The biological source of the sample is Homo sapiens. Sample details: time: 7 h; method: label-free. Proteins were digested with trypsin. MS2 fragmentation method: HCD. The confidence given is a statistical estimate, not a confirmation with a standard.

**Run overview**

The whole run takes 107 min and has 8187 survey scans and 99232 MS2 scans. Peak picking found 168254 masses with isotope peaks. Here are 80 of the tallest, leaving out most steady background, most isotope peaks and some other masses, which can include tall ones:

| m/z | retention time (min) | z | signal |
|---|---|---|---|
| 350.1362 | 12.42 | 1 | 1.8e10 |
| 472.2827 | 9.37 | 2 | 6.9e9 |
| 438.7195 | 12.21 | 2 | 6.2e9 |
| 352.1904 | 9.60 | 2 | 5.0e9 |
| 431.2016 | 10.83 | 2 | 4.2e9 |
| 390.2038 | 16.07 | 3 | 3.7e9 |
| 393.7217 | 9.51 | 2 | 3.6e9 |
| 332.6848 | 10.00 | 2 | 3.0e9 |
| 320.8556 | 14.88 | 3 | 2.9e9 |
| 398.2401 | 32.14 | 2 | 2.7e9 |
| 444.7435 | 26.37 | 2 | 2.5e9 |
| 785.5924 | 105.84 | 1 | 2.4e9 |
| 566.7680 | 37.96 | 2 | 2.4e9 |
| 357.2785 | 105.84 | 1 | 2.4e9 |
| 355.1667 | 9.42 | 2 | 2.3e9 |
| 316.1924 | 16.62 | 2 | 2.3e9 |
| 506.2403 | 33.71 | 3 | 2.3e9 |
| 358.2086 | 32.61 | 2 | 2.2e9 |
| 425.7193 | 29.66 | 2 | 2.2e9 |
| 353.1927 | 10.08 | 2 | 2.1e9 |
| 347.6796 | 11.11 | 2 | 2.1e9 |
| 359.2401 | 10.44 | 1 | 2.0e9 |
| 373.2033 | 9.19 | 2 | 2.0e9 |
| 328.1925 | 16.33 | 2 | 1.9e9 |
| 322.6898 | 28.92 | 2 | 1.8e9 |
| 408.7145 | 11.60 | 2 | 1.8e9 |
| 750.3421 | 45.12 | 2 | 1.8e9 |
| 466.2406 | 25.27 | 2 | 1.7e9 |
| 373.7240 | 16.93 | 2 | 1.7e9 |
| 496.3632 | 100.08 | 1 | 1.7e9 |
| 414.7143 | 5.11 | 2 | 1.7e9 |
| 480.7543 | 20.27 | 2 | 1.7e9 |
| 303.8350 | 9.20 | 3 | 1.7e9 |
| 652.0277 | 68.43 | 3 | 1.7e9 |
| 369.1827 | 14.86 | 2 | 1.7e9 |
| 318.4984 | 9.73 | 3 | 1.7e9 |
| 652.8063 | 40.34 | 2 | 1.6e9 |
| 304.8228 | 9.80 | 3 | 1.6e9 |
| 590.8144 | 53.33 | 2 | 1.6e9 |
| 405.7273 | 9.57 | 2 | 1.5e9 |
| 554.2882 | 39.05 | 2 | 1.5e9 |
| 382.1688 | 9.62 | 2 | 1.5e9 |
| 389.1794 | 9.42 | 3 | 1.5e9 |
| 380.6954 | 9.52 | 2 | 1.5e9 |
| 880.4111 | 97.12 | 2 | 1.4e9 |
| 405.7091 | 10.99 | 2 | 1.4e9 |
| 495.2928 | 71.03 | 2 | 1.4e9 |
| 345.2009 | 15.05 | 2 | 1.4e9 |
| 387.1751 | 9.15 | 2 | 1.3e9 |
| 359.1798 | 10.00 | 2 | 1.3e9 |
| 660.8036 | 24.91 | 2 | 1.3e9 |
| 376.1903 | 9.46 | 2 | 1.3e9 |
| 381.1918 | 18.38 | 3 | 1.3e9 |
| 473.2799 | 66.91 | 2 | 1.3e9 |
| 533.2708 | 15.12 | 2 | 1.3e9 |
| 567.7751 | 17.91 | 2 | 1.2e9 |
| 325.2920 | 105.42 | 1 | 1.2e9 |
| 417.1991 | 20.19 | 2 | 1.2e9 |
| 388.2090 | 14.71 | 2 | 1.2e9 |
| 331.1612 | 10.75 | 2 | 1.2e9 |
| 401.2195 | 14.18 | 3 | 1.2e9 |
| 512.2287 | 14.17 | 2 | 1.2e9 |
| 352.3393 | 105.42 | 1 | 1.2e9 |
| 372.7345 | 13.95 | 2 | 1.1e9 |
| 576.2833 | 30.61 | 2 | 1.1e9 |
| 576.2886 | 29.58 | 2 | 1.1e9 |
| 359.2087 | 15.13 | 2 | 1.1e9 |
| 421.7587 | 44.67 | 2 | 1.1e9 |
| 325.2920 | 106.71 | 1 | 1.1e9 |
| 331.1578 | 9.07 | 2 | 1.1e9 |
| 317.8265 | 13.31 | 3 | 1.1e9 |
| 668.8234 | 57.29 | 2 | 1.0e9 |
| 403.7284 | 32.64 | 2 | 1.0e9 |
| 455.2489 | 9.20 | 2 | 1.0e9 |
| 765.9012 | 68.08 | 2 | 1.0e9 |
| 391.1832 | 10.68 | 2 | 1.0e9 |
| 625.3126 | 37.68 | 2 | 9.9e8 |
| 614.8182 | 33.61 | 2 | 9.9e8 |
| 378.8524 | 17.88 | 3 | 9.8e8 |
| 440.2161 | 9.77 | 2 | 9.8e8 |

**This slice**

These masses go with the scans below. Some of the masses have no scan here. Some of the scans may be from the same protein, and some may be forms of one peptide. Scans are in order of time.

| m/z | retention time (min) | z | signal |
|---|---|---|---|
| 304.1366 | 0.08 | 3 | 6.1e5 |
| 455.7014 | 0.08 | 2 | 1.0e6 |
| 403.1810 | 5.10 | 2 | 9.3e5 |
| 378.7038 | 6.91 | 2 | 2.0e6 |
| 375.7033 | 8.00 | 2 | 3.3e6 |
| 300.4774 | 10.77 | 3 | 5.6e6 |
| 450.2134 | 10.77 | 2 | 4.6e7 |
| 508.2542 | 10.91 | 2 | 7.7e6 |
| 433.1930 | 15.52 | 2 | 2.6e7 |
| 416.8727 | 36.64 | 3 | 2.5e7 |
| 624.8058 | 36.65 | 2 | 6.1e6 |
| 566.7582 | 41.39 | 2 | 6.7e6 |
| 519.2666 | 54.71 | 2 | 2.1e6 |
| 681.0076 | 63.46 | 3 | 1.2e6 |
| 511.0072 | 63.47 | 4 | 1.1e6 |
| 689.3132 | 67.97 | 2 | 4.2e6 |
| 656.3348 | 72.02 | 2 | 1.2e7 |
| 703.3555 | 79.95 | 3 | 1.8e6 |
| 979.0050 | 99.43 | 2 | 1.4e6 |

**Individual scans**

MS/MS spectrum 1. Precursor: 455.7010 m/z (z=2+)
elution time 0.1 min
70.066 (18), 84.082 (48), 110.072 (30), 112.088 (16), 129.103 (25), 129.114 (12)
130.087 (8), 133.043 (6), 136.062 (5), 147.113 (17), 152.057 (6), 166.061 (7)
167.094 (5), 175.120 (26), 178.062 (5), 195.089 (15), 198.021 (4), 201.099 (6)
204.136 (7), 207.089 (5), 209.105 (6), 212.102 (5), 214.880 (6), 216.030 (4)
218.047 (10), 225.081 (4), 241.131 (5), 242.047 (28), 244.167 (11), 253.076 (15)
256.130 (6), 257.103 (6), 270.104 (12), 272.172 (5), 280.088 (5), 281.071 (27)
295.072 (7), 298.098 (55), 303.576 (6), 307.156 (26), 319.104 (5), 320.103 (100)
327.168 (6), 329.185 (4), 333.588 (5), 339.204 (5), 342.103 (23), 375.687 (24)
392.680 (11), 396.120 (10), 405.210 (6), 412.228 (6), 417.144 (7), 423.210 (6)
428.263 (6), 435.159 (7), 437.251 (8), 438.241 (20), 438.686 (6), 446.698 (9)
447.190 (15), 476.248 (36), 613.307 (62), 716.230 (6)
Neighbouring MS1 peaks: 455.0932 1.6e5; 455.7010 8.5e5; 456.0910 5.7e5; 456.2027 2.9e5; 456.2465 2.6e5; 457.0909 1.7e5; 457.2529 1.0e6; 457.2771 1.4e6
Candidates, best first:
1. C(cam)HHATER [very strong, 99%]
Source protein: Serine palmitoyltransferase 2 (SPTLC2, O15270)
Fragment matches: 110.072 [imm. H]; 112.088 [imm. R-17]; 129.114 [imm. R]; 133.043 [a1]; 175.120 [y1]; 270.104 [a2]; 280.088 [b2-18]; 298.098 [b2]; 307.156 [y5^2]; 375.687 [y6^2]; 405.210 [y3]; 417.144 [b3-18]; 435.159 [b3]; 446.698 [precursor-18^2]; 447.190 [precursor-17^2]; 476.248 [y4]; 613.307 [y5]

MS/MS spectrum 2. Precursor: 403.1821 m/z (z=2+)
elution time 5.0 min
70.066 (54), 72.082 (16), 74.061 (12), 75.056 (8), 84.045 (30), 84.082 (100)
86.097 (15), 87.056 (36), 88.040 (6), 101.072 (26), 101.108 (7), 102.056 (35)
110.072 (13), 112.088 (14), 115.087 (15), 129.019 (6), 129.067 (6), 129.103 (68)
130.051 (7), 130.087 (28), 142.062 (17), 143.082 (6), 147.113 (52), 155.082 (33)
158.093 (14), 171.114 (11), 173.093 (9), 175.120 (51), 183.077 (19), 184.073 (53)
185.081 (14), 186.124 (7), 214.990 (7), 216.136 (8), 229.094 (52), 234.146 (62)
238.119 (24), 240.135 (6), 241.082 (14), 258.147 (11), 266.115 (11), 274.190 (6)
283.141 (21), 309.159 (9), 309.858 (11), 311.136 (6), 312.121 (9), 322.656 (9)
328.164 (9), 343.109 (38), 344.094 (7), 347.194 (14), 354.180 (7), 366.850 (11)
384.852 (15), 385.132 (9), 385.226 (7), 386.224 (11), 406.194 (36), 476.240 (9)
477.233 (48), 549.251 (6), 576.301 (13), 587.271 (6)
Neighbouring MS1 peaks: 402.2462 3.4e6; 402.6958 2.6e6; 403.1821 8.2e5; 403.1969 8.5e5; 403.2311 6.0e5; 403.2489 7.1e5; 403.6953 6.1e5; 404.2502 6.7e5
Candidates, best first:
1. EAEEAEK [strong, 90%]
Source protein: Zinc finger protein 318 (ZNF318, Q5VUA4) (or a close relative)
Fragment matches: 84.045 [imm. E-18]; 84.082 [imm. K-17]; 101.108 [imm. K]; 102.056 [a1]; 129.103 [y1-18]; 130.087 [y1-17]; 147.113 [y1]; 173.093 [a2]; 183.077 [b2-18]; 258.147 [y2-18]; 312.121 [b3-18]; 347.194 [y3]; 476.240 [y4]; 587.271 [y5-18]

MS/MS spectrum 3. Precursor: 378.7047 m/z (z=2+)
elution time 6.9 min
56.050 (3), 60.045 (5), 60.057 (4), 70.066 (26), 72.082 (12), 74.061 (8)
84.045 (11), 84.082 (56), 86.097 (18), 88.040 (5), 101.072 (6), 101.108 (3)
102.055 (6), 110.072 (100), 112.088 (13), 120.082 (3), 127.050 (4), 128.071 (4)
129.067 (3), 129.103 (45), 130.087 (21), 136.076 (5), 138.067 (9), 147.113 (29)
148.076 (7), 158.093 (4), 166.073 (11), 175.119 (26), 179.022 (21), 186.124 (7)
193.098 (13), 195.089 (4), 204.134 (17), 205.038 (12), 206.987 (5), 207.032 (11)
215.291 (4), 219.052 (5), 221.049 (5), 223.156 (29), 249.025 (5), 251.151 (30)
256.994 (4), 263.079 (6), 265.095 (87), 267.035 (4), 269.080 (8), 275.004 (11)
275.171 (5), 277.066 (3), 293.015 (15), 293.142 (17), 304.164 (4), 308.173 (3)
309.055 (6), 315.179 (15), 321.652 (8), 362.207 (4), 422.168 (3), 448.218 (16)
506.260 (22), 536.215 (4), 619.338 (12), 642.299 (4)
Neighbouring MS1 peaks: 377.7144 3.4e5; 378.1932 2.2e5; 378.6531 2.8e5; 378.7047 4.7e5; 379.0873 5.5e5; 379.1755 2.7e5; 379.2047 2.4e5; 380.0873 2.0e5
Candidates, best first:
1. HLGSSAGK [very strong, 99%]
Source protein: Glycosyltransferase 8 domain-containing protein 1 (GLT8D1, Q68CQ7)
Fragment matches: 60.045 [imm. S]; 84.082 [imm. K-17]; 86.097 [imm. L/I]; 101.108 [imm. K]; 110.072 [imm. H]; 129.103 [y1-18]; 130.087 [y1-17]; 147.113 [y1]; 186.124 [y2-18]; 204.134 [y2]; 223.156 [a2]; 251.151 [b2]; 275.171 [y3]; 308.173 [b3]; 362.207 [y4]; 506.260 [y6]; 619.338 [y7]

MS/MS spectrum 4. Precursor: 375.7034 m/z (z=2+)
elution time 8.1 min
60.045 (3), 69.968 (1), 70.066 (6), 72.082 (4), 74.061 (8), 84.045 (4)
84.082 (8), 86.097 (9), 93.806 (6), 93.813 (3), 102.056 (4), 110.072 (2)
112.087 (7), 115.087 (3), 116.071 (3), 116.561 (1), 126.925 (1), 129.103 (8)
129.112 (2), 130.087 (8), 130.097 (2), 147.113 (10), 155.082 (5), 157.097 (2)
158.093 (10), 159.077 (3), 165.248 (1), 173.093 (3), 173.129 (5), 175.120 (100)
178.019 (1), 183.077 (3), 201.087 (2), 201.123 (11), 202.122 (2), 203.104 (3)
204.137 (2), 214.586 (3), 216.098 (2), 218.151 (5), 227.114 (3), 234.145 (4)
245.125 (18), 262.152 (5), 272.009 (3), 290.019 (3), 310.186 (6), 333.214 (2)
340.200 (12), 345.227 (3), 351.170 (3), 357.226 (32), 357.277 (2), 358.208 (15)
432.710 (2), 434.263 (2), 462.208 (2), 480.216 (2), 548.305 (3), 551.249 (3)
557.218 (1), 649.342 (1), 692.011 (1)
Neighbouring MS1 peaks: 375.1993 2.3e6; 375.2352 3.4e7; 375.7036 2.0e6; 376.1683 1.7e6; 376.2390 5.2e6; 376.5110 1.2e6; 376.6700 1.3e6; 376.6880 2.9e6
Candidates, best first:
1. TTNTVSK [strong, 90%]
Source protein: Isoform Beta-II of Protein kinase C beta type (PRKCB, P05771-2) (or a close relative)
Fragment matches: 60.045 [imm. S]; 72.082 [imm. V]; 74.061 [a1]; 84.082 [imm. K-17]; 129.103 [y1-18]; 130.087 [y1-17]; 147.113 [y1]; 203.104 [b2]; 234.145 [y2]; 333.214 [y3]; 434.263 [y4]; 548.305 [y5]

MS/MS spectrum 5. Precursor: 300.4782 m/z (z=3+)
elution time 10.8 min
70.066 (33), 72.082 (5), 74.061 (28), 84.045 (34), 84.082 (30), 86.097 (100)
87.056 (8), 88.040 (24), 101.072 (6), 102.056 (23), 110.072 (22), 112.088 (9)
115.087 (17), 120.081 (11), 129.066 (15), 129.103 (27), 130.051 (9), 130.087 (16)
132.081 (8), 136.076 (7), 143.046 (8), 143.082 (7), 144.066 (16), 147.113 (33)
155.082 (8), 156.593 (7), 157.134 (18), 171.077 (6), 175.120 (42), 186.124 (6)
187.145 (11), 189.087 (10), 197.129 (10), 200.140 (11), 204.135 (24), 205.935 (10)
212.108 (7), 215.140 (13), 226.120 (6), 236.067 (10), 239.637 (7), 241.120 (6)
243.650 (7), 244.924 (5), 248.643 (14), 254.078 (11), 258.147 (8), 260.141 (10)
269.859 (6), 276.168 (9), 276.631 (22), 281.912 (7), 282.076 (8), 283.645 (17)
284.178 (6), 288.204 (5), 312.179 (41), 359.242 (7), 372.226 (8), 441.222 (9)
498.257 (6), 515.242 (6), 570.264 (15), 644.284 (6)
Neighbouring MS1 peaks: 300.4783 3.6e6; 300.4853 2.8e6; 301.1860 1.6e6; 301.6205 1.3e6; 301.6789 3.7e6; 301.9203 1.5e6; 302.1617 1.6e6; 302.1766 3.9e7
Candidates, best first:
1. DTIEEHR [strong, 90%]
Source protein: Tryptophan--tRNA ligase, cytoplasmic (WARS1, P23381)
Fragment matches: 74.061 [imm. T]; 84.045 [imm. E-18]; 86.097 [imm. L/I]; 88.040 [a1]; 102.056 [imm. E]; 110.072 [imm. H]; 112.088 [imm. R-17]; 156.593 [y2^2]; 175.120 [y1]; 189.087 [a2]; 212.108 [y3-18^2]; 276.631 [y4-18^2]; 312.179 [y2]; 441.222 [y3]; 570.264 [y4]

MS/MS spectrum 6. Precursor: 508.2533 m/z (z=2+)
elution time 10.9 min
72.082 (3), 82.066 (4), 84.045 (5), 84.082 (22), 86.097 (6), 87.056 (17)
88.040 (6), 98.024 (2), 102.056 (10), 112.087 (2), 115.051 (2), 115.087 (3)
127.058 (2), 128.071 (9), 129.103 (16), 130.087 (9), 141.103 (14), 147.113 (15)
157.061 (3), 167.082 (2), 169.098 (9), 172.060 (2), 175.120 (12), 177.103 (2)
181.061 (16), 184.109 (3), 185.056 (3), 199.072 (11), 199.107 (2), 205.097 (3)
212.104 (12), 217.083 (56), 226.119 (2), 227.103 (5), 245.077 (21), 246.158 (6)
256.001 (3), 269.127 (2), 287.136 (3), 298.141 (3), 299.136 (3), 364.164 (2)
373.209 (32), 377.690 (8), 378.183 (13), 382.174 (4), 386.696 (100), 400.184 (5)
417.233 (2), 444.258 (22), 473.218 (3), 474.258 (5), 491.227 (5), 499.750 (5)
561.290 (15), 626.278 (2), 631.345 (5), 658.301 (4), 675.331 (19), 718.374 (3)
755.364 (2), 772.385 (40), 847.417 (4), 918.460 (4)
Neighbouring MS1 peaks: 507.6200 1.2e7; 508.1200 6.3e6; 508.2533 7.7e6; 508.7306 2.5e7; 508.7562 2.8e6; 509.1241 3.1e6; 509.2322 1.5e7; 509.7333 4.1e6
Candidates, best first:
1. PAESPQSATK [moderate, 65%]
Source protein: Zinc finger protein 318 (ZNF318, Q5VUA4), if the peptide is right
Fragment matches: 84.045 [imm. E-18]; 84.082 [imm. K-17]; 102.056 [imm. E]; 129.103 [y1-18]; 130.087 [y1-17]; 141.103 [a2]; 147.113 [y1]; 169.098 [b2]; 298.141 [b3]; 499.750 [precursor-17^2]; 631.345 [y6]; 718.374 [y7]; 847.417 [y8]; 918.460 [y9]

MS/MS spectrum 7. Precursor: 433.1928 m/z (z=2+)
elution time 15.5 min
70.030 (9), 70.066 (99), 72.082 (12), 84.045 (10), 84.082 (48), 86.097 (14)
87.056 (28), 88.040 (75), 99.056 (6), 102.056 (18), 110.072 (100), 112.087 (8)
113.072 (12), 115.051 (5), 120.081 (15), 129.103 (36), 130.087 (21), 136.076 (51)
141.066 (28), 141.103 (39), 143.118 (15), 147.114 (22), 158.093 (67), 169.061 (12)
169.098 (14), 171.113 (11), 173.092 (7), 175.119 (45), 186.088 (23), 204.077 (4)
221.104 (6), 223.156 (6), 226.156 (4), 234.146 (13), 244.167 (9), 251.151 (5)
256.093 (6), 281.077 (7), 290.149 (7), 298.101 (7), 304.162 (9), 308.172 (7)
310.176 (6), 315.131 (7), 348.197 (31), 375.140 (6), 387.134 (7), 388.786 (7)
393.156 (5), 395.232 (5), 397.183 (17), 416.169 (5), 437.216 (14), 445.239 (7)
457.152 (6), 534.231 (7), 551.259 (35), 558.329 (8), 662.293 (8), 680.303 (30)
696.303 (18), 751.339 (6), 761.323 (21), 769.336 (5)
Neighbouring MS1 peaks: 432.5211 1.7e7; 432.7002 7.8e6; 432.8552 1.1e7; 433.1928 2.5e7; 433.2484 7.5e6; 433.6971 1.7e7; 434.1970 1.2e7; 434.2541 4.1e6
Candidates, best first:
1. NAENFDR [very strong, 99%]
Source protein: Isoform Beta-II of Protein kinase C beta type (PRKCB, P05771-2)
Fragment matches: 84.045 [imm. E-18]; 87.056 [a1]; 88.040 [imm. D]; 102.056 [imm. E]; 112.087 [imm. R-17]; 120.081 [imm. F]; 158.093 [a2]; 169.061 [b2-17]; 175.119 [y1]; 186.088 [b2]; 290.149 [y2]; 298.101 [b3-17]; 315.131 [b3]; 437.216 [y3]; 534.231 [y4-17]; 551.259 [y4]; 662.293 [y5-18]; 680.303 [y5]; 751.339 [y6]

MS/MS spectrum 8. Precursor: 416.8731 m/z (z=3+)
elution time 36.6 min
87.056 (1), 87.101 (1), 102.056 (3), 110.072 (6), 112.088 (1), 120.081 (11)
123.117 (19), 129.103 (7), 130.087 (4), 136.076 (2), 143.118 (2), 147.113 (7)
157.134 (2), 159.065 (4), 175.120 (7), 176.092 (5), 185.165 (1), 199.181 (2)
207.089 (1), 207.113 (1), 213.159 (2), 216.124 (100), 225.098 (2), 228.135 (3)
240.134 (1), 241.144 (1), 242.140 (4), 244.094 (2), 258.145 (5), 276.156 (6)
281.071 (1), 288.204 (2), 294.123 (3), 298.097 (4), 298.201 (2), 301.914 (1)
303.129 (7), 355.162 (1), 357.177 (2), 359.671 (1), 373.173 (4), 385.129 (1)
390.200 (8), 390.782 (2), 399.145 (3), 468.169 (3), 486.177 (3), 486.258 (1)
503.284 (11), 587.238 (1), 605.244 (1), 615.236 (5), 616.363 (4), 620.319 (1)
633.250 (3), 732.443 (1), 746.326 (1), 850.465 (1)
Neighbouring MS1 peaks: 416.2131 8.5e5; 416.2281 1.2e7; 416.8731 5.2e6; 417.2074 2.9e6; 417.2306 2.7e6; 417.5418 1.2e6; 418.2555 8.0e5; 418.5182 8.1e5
Candidates, best first:
1. TC(cam)HSFIINEK [very strong, 99%]
Source protein: Eukaryotic translation initiation factor 3 subunit C-like protein (EIF3CL, B5ME19) (or a close relative)
Fragment matches: 87.056 [imm. N]; 102.056 [imm. E]; 110.072 [imm. H]; 120.081 [imm. F]; 129.103 [y1-18]; 130.087 [y1-17]; 147.113 [y1]; 258.145 [y2-18]; 276.156 [y2]; 357.177 [INE internal]; 373.173 [y3-17]; 385.129 [C(cam)HS internal]; 390.200 [y3]; 399.145 [b3]; 468.169 [b4-18]; 486.177 [b4]; 486.258 [y4-17]; 503.284 [y4]; 615.236 [b5-18]; 616.363 [y5]; 633.250 [b5]; 746.326 [b6]; 850.465 [y7]

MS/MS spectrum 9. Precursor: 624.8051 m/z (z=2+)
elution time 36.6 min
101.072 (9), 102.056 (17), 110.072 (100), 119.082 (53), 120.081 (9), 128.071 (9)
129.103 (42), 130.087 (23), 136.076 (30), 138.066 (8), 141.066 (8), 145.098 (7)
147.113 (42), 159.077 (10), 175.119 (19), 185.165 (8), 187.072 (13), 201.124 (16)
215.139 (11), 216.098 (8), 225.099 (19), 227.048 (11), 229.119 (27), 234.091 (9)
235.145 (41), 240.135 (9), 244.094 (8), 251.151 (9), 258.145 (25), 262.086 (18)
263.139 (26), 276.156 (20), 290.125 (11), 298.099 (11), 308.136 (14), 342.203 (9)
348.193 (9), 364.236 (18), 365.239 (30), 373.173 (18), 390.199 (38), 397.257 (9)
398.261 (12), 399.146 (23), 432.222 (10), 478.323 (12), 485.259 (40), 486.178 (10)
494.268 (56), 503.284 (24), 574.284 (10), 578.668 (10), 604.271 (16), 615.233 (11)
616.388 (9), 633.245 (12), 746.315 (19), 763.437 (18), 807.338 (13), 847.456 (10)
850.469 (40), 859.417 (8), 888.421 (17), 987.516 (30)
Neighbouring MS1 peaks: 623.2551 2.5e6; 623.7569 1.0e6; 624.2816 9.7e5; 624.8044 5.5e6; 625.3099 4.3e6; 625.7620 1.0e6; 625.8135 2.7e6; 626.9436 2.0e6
Same neutral mass as scan 8, at another charge and at about the same time. Recurring here: that scan's b3, b4, b5, y1, y2, y3, y4 and y7.
Candidates, best first:
1. TC(cam)HSFIINEK [very strong, 99%]
Source protein: Eukaryotic translation initiation factor 3 subunit C-like protein (EIF3CL, B5ME19) (or a close relative)
Fragment matches: 102.056 [imm. E]; 110.072 [imm. H]; 120.081 [imm. F]; 129.103 [y1-18]; 130.087 [y1-17]; 147.113 [y1]; 216.098 [NE-28 internal]; 225.099 [HS internal]; 234.091 [a2]; 244.094 [NE internal]; 258.145 [y2-18]; 262.086 [b2]; 276.156 [y2]; 298.099 [C(cam)H internal]; 348.193 [SFI internal]; 373.173 [y3-17]; 390.199 [y3]; 399.146 [b3]; 485.259 [y8-18^2]; 486.178 [b4]; 494.268 [y8^2]; 503.284 [y4]; 574.284 [y9^2]; 615.233 [b5-18]; 633.245 [b5]; 763.437 [y6]; 850.469 [y7]; 859.417 [b7]

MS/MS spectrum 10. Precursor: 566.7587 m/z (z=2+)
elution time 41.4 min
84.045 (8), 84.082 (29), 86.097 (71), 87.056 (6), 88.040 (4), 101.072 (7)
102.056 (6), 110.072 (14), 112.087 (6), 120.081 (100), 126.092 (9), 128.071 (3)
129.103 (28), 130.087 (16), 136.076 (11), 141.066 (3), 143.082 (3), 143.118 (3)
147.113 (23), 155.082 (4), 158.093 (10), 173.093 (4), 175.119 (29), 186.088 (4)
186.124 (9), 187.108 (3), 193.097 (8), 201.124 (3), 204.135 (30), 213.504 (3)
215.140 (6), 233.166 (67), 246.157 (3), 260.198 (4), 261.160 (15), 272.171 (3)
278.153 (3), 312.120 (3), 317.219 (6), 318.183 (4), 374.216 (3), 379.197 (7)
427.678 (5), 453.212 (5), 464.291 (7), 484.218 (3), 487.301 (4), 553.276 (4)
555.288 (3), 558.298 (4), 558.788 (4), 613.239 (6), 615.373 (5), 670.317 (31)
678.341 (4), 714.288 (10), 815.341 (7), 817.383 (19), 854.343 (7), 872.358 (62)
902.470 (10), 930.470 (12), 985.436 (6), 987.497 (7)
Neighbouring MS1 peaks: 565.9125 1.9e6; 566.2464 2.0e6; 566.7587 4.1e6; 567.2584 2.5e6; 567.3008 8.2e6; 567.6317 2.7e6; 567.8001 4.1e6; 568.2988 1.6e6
Candidates, best first:
1. FLGTTC(cam)YDR [very strong, 99%]
Source protein: U4/U6 small nuclear ribonucleoprotein Prp4 (PRPF4, O43172)
Fragment matches: 86.097 [imm. L/I]; 88.040 [imm. D]; 112.087 [imm. R-17]; 120.081 [imm. F]; 136.076 [imm. Y]; 158.093 [y1-17]; 175.119 [y1]; 233.166 [a2]; 261.160 [b2]; 318.183 [b3]; 427.678 [y7-18^2]; 453.212 [y3]; 484.218 [y8-18^2]; 613.239 [y4]; 714.288 [y5]; 815.341 [y6]; 854.343 [y7-18]; 872.358 [y7]; 985.436 [y8]
Apparently also in the isolation window: RTAPEDFLGK/2 at m/z 567.30, with 147.113 [y1]; 204.135 [y2]; 317.219 [y3]; 555.288 [b5]; 670.317 [b6]; 817.383 [b7]; 930.470 [b8]; 987.497 [b9]

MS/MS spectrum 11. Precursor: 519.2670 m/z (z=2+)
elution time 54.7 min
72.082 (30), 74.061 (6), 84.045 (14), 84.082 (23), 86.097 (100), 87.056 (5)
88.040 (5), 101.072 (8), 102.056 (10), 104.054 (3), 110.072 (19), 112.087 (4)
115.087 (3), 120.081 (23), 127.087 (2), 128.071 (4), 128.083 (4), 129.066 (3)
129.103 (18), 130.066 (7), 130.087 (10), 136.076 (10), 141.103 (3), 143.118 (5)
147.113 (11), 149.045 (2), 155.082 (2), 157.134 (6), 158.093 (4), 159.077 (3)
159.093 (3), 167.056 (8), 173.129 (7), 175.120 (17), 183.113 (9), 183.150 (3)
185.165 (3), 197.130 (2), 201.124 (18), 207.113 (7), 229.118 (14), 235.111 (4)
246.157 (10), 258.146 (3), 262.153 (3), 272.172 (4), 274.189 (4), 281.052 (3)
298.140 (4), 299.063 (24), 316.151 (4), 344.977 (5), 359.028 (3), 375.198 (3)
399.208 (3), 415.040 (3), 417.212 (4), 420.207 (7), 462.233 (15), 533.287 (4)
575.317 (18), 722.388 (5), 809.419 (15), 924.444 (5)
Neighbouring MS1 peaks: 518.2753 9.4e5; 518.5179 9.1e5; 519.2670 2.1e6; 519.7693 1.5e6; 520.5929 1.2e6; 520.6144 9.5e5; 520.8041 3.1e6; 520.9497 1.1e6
Candidates, best first:
1. LDSFLSEAR [very strong, 99%]
Source protein: Zinc finger protein 318 (ZNF318, Q5VUA4)
Fragment matches: 84.045 [imm. E-18]; 86.097 [imm. L/I]; 88.040 [imm. D]; 102.056 [imm. E]; 112.087 [imm. R-17]; 120.081 [imm. F]; 158.093 [y1-17]; 175.120 [y1]; 201.124 [a2]; 207.113 [SF-28 internal]; 229.118 [b2]; 235.111 [SF internal]; 246.157 [y2]; 298.140 [b3-18]; 316.151 [b3]; 375.198 [y3]; 462.233 [y4]; 575.317 [y5]; 722.388 [y6]; 809.419 [y7]; 924.444 [y8]

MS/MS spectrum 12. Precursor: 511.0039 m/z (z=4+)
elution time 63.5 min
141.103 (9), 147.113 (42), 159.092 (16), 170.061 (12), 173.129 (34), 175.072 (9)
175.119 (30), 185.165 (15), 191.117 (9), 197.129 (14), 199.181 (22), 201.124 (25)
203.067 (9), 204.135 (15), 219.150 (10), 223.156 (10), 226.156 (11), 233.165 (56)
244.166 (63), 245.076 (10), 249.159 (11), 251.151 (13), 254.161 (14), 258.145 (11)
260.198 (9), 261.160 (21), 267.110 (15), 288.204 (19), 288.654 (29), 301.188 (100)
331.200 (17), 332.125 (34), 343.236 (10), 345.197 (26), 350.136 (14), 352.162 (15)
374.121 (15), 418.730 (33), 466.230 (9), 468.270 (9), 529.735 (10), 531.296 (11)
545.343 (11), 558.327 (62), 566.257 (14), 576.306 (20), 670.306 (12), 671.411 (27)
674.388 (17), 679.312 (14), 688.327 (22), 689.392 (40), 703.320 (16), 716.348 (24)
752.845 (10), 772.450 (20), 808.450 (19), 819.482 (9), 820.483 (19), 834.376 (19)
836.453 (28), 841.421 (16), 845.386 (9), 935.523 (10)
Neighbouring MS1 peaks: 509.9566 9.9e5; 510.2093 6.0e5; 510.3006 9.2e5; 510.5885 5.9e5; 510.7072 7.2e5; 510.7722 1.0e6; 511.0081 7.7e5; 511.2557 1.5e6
Candidates, best first:
1. FLIYEHEC(cam)FQEELRK [very strong, 98%]
Source protein: INO80 complex subunit E (INO80E, Q8NBZ0)
Fragment matches: 147.113 [y1]; 233.165 [a2]; 261.160 [b2]; 545.343 [y4]; 674.388 [y5]; 679.312 [y10-18^2]; 688.327 [y10^2]; 752.845 [y11^2]; 834.376 [y12^2]
Apparently also in the isolation window: DSFLGSIPGK/2 at m/z 510.77, with 203.067 [b2]; 204.135 [y2]; 301.188 [y3]; 350.136 [b3]; 558.327 [y6]; 671.411 [y7]

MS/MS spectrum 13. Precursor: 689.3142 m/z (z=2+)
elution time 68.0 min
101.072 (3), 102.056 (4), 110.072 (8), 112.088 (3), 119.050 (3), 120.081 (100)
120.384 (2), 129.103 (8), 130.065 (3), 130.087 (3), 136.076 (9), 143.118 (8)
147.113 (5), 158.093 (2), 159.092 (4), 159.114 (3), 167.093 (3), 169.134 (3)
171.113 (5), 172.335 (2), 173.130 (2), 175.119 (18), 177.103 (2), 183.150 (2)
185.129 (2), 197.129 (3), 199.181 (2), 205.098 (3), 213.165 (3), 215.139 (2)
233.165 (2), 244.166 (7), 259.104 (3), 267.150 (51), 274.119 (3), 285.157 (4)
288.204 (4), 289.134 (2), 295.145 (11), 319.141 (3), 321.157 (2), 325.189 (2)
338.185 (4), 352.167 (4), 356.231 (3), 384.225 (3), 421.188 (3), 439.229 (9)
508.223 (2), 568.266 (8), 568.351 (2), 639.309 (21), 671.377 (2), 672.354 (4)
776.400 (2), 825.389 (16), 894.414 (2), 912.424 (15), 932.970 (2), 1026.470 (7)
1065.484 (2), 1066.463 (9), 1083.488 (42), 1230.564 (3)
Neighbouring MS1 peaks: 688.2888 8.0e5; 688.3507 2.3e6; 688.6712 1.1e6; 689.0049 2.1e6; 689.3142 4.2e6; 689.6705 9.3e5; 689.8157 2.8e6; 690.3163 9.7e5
Candidates, best first:
1. FFGNSWAETYR [very strong, 99%]
Source protein: Aflatoxin B1 aldehyde reductase member 2 (AKR7A2, O43488)
Fragment matches: 102.056 [imm. E]; 112.088 [imm. R-17]; 120.081 [imm. F]; 136.076 [imm. Y]; 158.093 [y1-17]; 159.092 [imm. W]; 175.119 [y1]; 177.103 [FG-28 internal]; 205.098 [FG internal]; 259.104 [GNS internal]; 267.150 [a2]; 274.119 [SW internal]; 295.145 [b2]; 319.141 [FGN internal]; 321.157 [y2-17]; 338.185 [y2]; 352.167 [b3]; 439.229 [y3]; 568.266 [y4]; 639.309 [y5]; 825.389 [y6]; 894.414 [y7-18]; 912.424 [y7]; 1026.470 [y8]; 1065.484 [y9-18]; 1066.463 [y9-17]; 1083.488 [y9]; 1230.564 [y10]

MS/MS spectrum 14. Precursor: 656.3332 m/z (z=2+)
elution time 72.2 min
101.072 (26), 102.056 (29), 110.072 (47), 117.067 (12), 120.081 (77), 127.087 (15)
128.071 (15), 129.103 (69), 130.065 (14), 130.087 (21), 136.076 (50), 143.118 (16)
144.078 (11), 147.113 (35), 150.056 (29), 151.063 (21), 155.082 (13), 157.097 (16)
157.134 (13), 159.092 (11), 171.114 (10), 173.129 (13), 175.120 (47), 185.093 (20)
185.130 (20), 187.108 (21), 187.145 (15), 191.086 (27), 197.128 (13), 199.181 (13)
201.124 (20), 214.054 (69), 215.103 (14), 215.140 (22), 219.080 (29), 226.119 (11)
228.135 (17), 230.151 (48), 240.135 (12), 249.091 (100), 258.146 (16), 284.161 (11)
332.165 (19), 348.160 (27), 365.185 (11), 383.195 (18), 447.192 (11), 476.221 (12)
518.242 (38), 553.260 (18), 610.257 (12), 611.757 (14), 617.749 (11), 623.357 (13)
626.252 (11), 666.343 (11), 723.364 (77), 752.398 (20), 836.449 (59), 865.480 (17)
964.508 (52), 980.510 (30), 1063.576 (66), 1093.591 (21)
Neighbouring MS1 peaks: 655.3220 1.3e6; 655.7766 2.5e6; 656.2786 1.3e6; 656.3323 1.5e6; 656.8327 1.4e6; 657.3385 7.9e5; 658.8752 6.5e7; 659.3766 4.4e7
Candidates, best first:
1. TM(ox)VQLGIC(cam)AFR [very strong, 99%]
Source protein: Eukaryotic translation initiation factor 3 subunit C-like protein (EIF3CL, B5ME19) (or a close relative)
Fragment matches: 101.072 [imm. Q]; 120.081 [imm. F]; 175.120 [y1]; 185.093 [b2-64]; 249.091 [b2]; 284.161 [b3-64]; 348.160 [b3]; 476.221 [b4]; 553.260 [y4]; 666.343 [y5]; 723.364 [y6]; 836.449 [y7]; 964.508 [y8]; 1063.576 [y9]
Apparently also in the isolation window: M(ox)ALDIEIATYR/2 at m/z 656.33, with 219.080 [b2]; 332.165 [b3]; 447.192 [b4]; 623.357 [y5]; 752.398 [y6]; 865.480 [y7]; 980.510 [y8]; 1093.591 [y9]

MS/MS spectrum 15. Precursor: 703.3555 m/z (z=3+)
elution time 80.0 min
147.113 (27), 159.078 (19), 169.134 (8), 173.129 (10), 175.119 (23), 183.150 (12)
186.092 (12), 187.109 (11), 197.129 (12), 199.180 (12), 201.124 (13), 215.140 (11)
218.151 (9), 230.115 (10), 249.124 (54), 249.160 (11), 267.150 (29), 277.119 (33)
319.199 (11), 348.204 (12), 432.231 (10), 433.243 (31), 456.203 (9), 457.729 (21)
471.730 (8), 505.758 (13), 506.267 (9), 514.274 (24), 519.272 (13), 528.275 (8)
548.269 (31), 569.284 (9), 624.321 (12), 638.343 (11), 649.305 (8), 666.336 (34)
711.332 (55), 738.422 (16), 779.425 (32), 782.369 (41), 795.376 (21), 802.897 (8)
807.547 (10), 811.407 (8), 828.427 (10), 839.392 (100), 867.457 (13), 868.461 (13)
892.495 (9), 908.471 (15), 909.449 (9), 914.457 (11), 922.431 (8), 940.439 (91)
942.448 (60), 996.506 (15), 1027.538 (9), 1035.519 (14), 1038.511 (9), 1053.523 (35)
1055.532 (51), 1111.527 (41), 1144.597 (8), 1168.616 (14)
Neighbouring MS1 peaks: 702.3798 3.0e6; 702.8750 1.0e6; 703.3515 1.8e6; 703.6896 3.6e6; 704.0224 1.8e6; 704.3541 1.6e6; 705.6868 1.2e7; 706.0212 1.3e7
Candidates, best first:
1. FEPIHGNFLLTGAYDNTAK [very strong, 99%]
Source protein: U4/U6 small nuclear ribonucleoprotein Prp4 (PRPF4, O43172)
Fragment matches: 147.113 [y1]; 159.078 [TG internal]; 197.129 [LT-18 internal]; 201.124 [y2-17]; 215.140 [LT internal]; 218.151 [y2]; 230.115 [TGA internal]; 249.124 [a2]; 277.119 [b2]; 319.199 [y3]; 348.204 [PIH internal]; 433.243 [y4]; 456.203 [HGNF internal]; 471.730 [b8^2]; 519.272 [PIHGN internal]; 528.275 [b9^2]; 548.269 [y5]; 624.321 [b5]; 666.336 [PIHGNF internal]; 711.332 [y6]; 782.369 [y7]; 795.376 [b7]; 802.897 [y15-17^2]; 811.407 [y15^2]; 839.392 [y8]; 914.457 [a8]; 922.431 [y9-18]; 940.439 [y9]; 942.448 [b8]; 1027.538 [a9]; 1035.519 [y10-18]; 1038.511 [b9-17]; 1053.523 [y10]; 1055.532 [b9]; 1168.616 [b10]

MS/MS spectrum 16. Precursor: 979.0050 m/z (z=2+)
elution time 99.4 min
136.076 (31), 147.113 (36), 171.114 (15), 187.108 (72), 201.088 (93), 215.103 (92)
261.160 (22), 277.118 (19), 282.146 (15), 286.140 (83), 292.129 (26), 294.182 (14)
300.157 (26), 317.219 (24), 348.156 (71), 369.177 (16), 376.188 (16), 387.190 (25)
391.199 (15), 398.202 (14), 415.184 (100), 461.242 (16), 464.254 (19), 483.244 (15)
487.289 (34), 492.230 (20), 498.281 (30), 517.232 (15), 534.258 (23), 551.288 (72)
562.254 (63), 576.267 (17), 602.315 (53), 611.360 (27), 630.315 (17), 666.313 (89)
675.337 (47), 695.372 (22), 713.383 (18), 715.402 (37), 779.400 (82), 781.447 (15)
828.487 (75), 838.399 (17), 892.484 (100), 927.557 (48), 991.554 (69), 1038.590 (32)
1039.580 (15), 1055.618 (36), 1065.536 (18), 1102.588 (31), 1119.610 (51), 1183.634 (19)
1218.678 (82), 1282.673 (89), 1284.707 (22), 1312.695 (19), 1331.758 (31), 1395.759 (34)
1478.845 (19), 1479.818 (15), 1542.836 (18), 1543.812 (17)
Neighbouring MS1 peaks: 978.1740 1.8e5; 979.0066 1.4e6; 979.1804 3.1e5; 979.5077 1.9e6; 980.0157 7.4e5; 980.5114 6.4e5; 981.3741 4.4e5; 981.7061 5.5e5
Candidates, best first:
1. DVAEFLYQVLIDSM(ox)GLK [very strong, 99%]
Source protein: Signal recognition particle receptor subunit beta (SRPRB, Q9Y5M8)
Fragment matches: 136.076 [imm. Y]; 147.113 [y1]; 171.114 [VA internal]; 187.108 [a2]; 201.088 [AE internal]; 215.103 [b2]; 261.160 [FL internal]; 277.118 [EF internal]; 282.146 [VAE-18 internal]; 286.140 [b3]; 292.129 [YQ internal]; 300.157 [VAE internal]; 317.219 [y3]; 348.156 [AEF internal]; 387.190 [a4]; 391.199 [YQV internal]; 415.184 [b4]; 461.242 [AEFL internal]; 464.254 [y4]; 487.289 [y5-64]; 534.258 [y5-17]; 551.288 [y5]; 562.254 [b5]; 602.315 [y6-64]; 666.313 [y6]; 675.337 [b6]; 715.402 [y7-64]; 779.400 [y7]; 828.487 [y8-64]; 838.399 [b7]; 892.484 [y8]; 927.557 [y9-64]; 991.554 [y9]; 1055.618 [y10-64]; 1065.536 [b9]; 1102.588 [y10-17]; 1119.610 [y10]; 1218.678 [y11-64]; 1282.673 [y11]; 1331.758 [y12-64]; 1395.759 [y12]; 1542.836 [y13]

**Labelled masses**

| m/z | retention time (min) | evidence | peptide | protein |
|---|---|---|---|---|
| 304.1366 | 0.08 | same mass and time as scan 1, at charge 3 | C(cam)HHATER | SPTLC2 |
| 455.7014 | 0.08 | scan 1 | C(cam)HHATER | SPTLC2 |
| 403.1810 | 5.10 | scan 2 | EAEEAEK | ZNF318 (or a close relative) |
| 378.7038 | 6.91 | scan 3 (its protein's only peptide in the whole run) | HLGSSAGK | GLT8D1 (rests on one peptide) |
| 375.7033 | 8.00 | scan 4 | TTNTVSK | PRKCB (or a close relative) |
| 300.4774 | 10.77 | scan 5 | DTIEEHR | WARS1 |
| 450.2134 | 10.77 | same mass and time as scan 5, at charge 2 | DTIEEHR | WARS1 |
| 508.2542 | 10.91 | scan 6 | PAESPQSATK (uncertain) | ZNF318, if the peptide is right |
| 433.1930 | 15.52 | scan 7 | NAENFDR | PRKCB |
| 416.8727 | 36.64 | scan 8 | TC(cam)HSFIINEK | EIF3CL (or a close relative) |
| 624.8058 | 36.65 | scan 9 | TC(cam)HSFIINEK | EIF3CL (or a close relative) |
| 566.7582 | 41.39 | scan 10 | FLGTTC(cam)YDR | PRPF4 |
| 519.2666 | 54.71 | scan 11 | LDSFLSEAR | ZNF318 |
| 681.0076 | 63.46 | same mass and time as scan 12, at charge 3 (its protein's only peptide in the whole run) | FLIYEHEC(cam)FQEELRK | INO80E (rests on one peptide) |
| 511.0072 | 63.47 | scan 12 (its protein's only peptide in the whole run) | FLIYEHEC(cam)FQEELRK | INO80E (rests on one peptide) |
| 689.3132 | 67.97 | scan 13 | FFGNSWAETYR | AKR7A2 |
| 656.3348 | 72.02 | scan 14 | TM(ox)VQLGIC(cam)AFR | EIF3CL (or a close relative) |
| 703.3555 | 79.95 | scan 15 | FEPIHGNFLLTGAYDNTAK | PRPF4 |
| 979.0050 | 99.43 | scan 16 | DVAEFLYQVLIDSM(ox)GLK | SRPRB |

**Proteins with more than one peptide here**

- Scans 2 and 11: 2 peptides of Zinc finger protein 318 (ZNF318, Q5VUA4). These scans cover residues 962-968 and 1867-1875 of its 2279 residues. 1 of the peptides could also come from a close relative. Scan 6 may belong here too.
- Scans 4 and 7: 2 peptides of Isoform Beta-II of Protein kinase C beta type (PRKCB, P05771-2). These scans cover residues 321-327 and 625-631 of its 673 residues. 1 of the peptides could also come from a close relative.
- Scans 8, 9 and 14: 2 peptides of Eukaryotic translation initiation factor 3 subunit C-like protein (EIF3CL, B5ME19). These scans cover residues 613-623 and 752-761 of its 914 residues. Each could also come from a close relative.
- Scans 10 and 15: 2 peptides of U4/U6 small nuclear ribonucleoprotein Prp4 (PRPF4, O43172). These scans cover residues 337-345 and 457-475 of its 522 residues.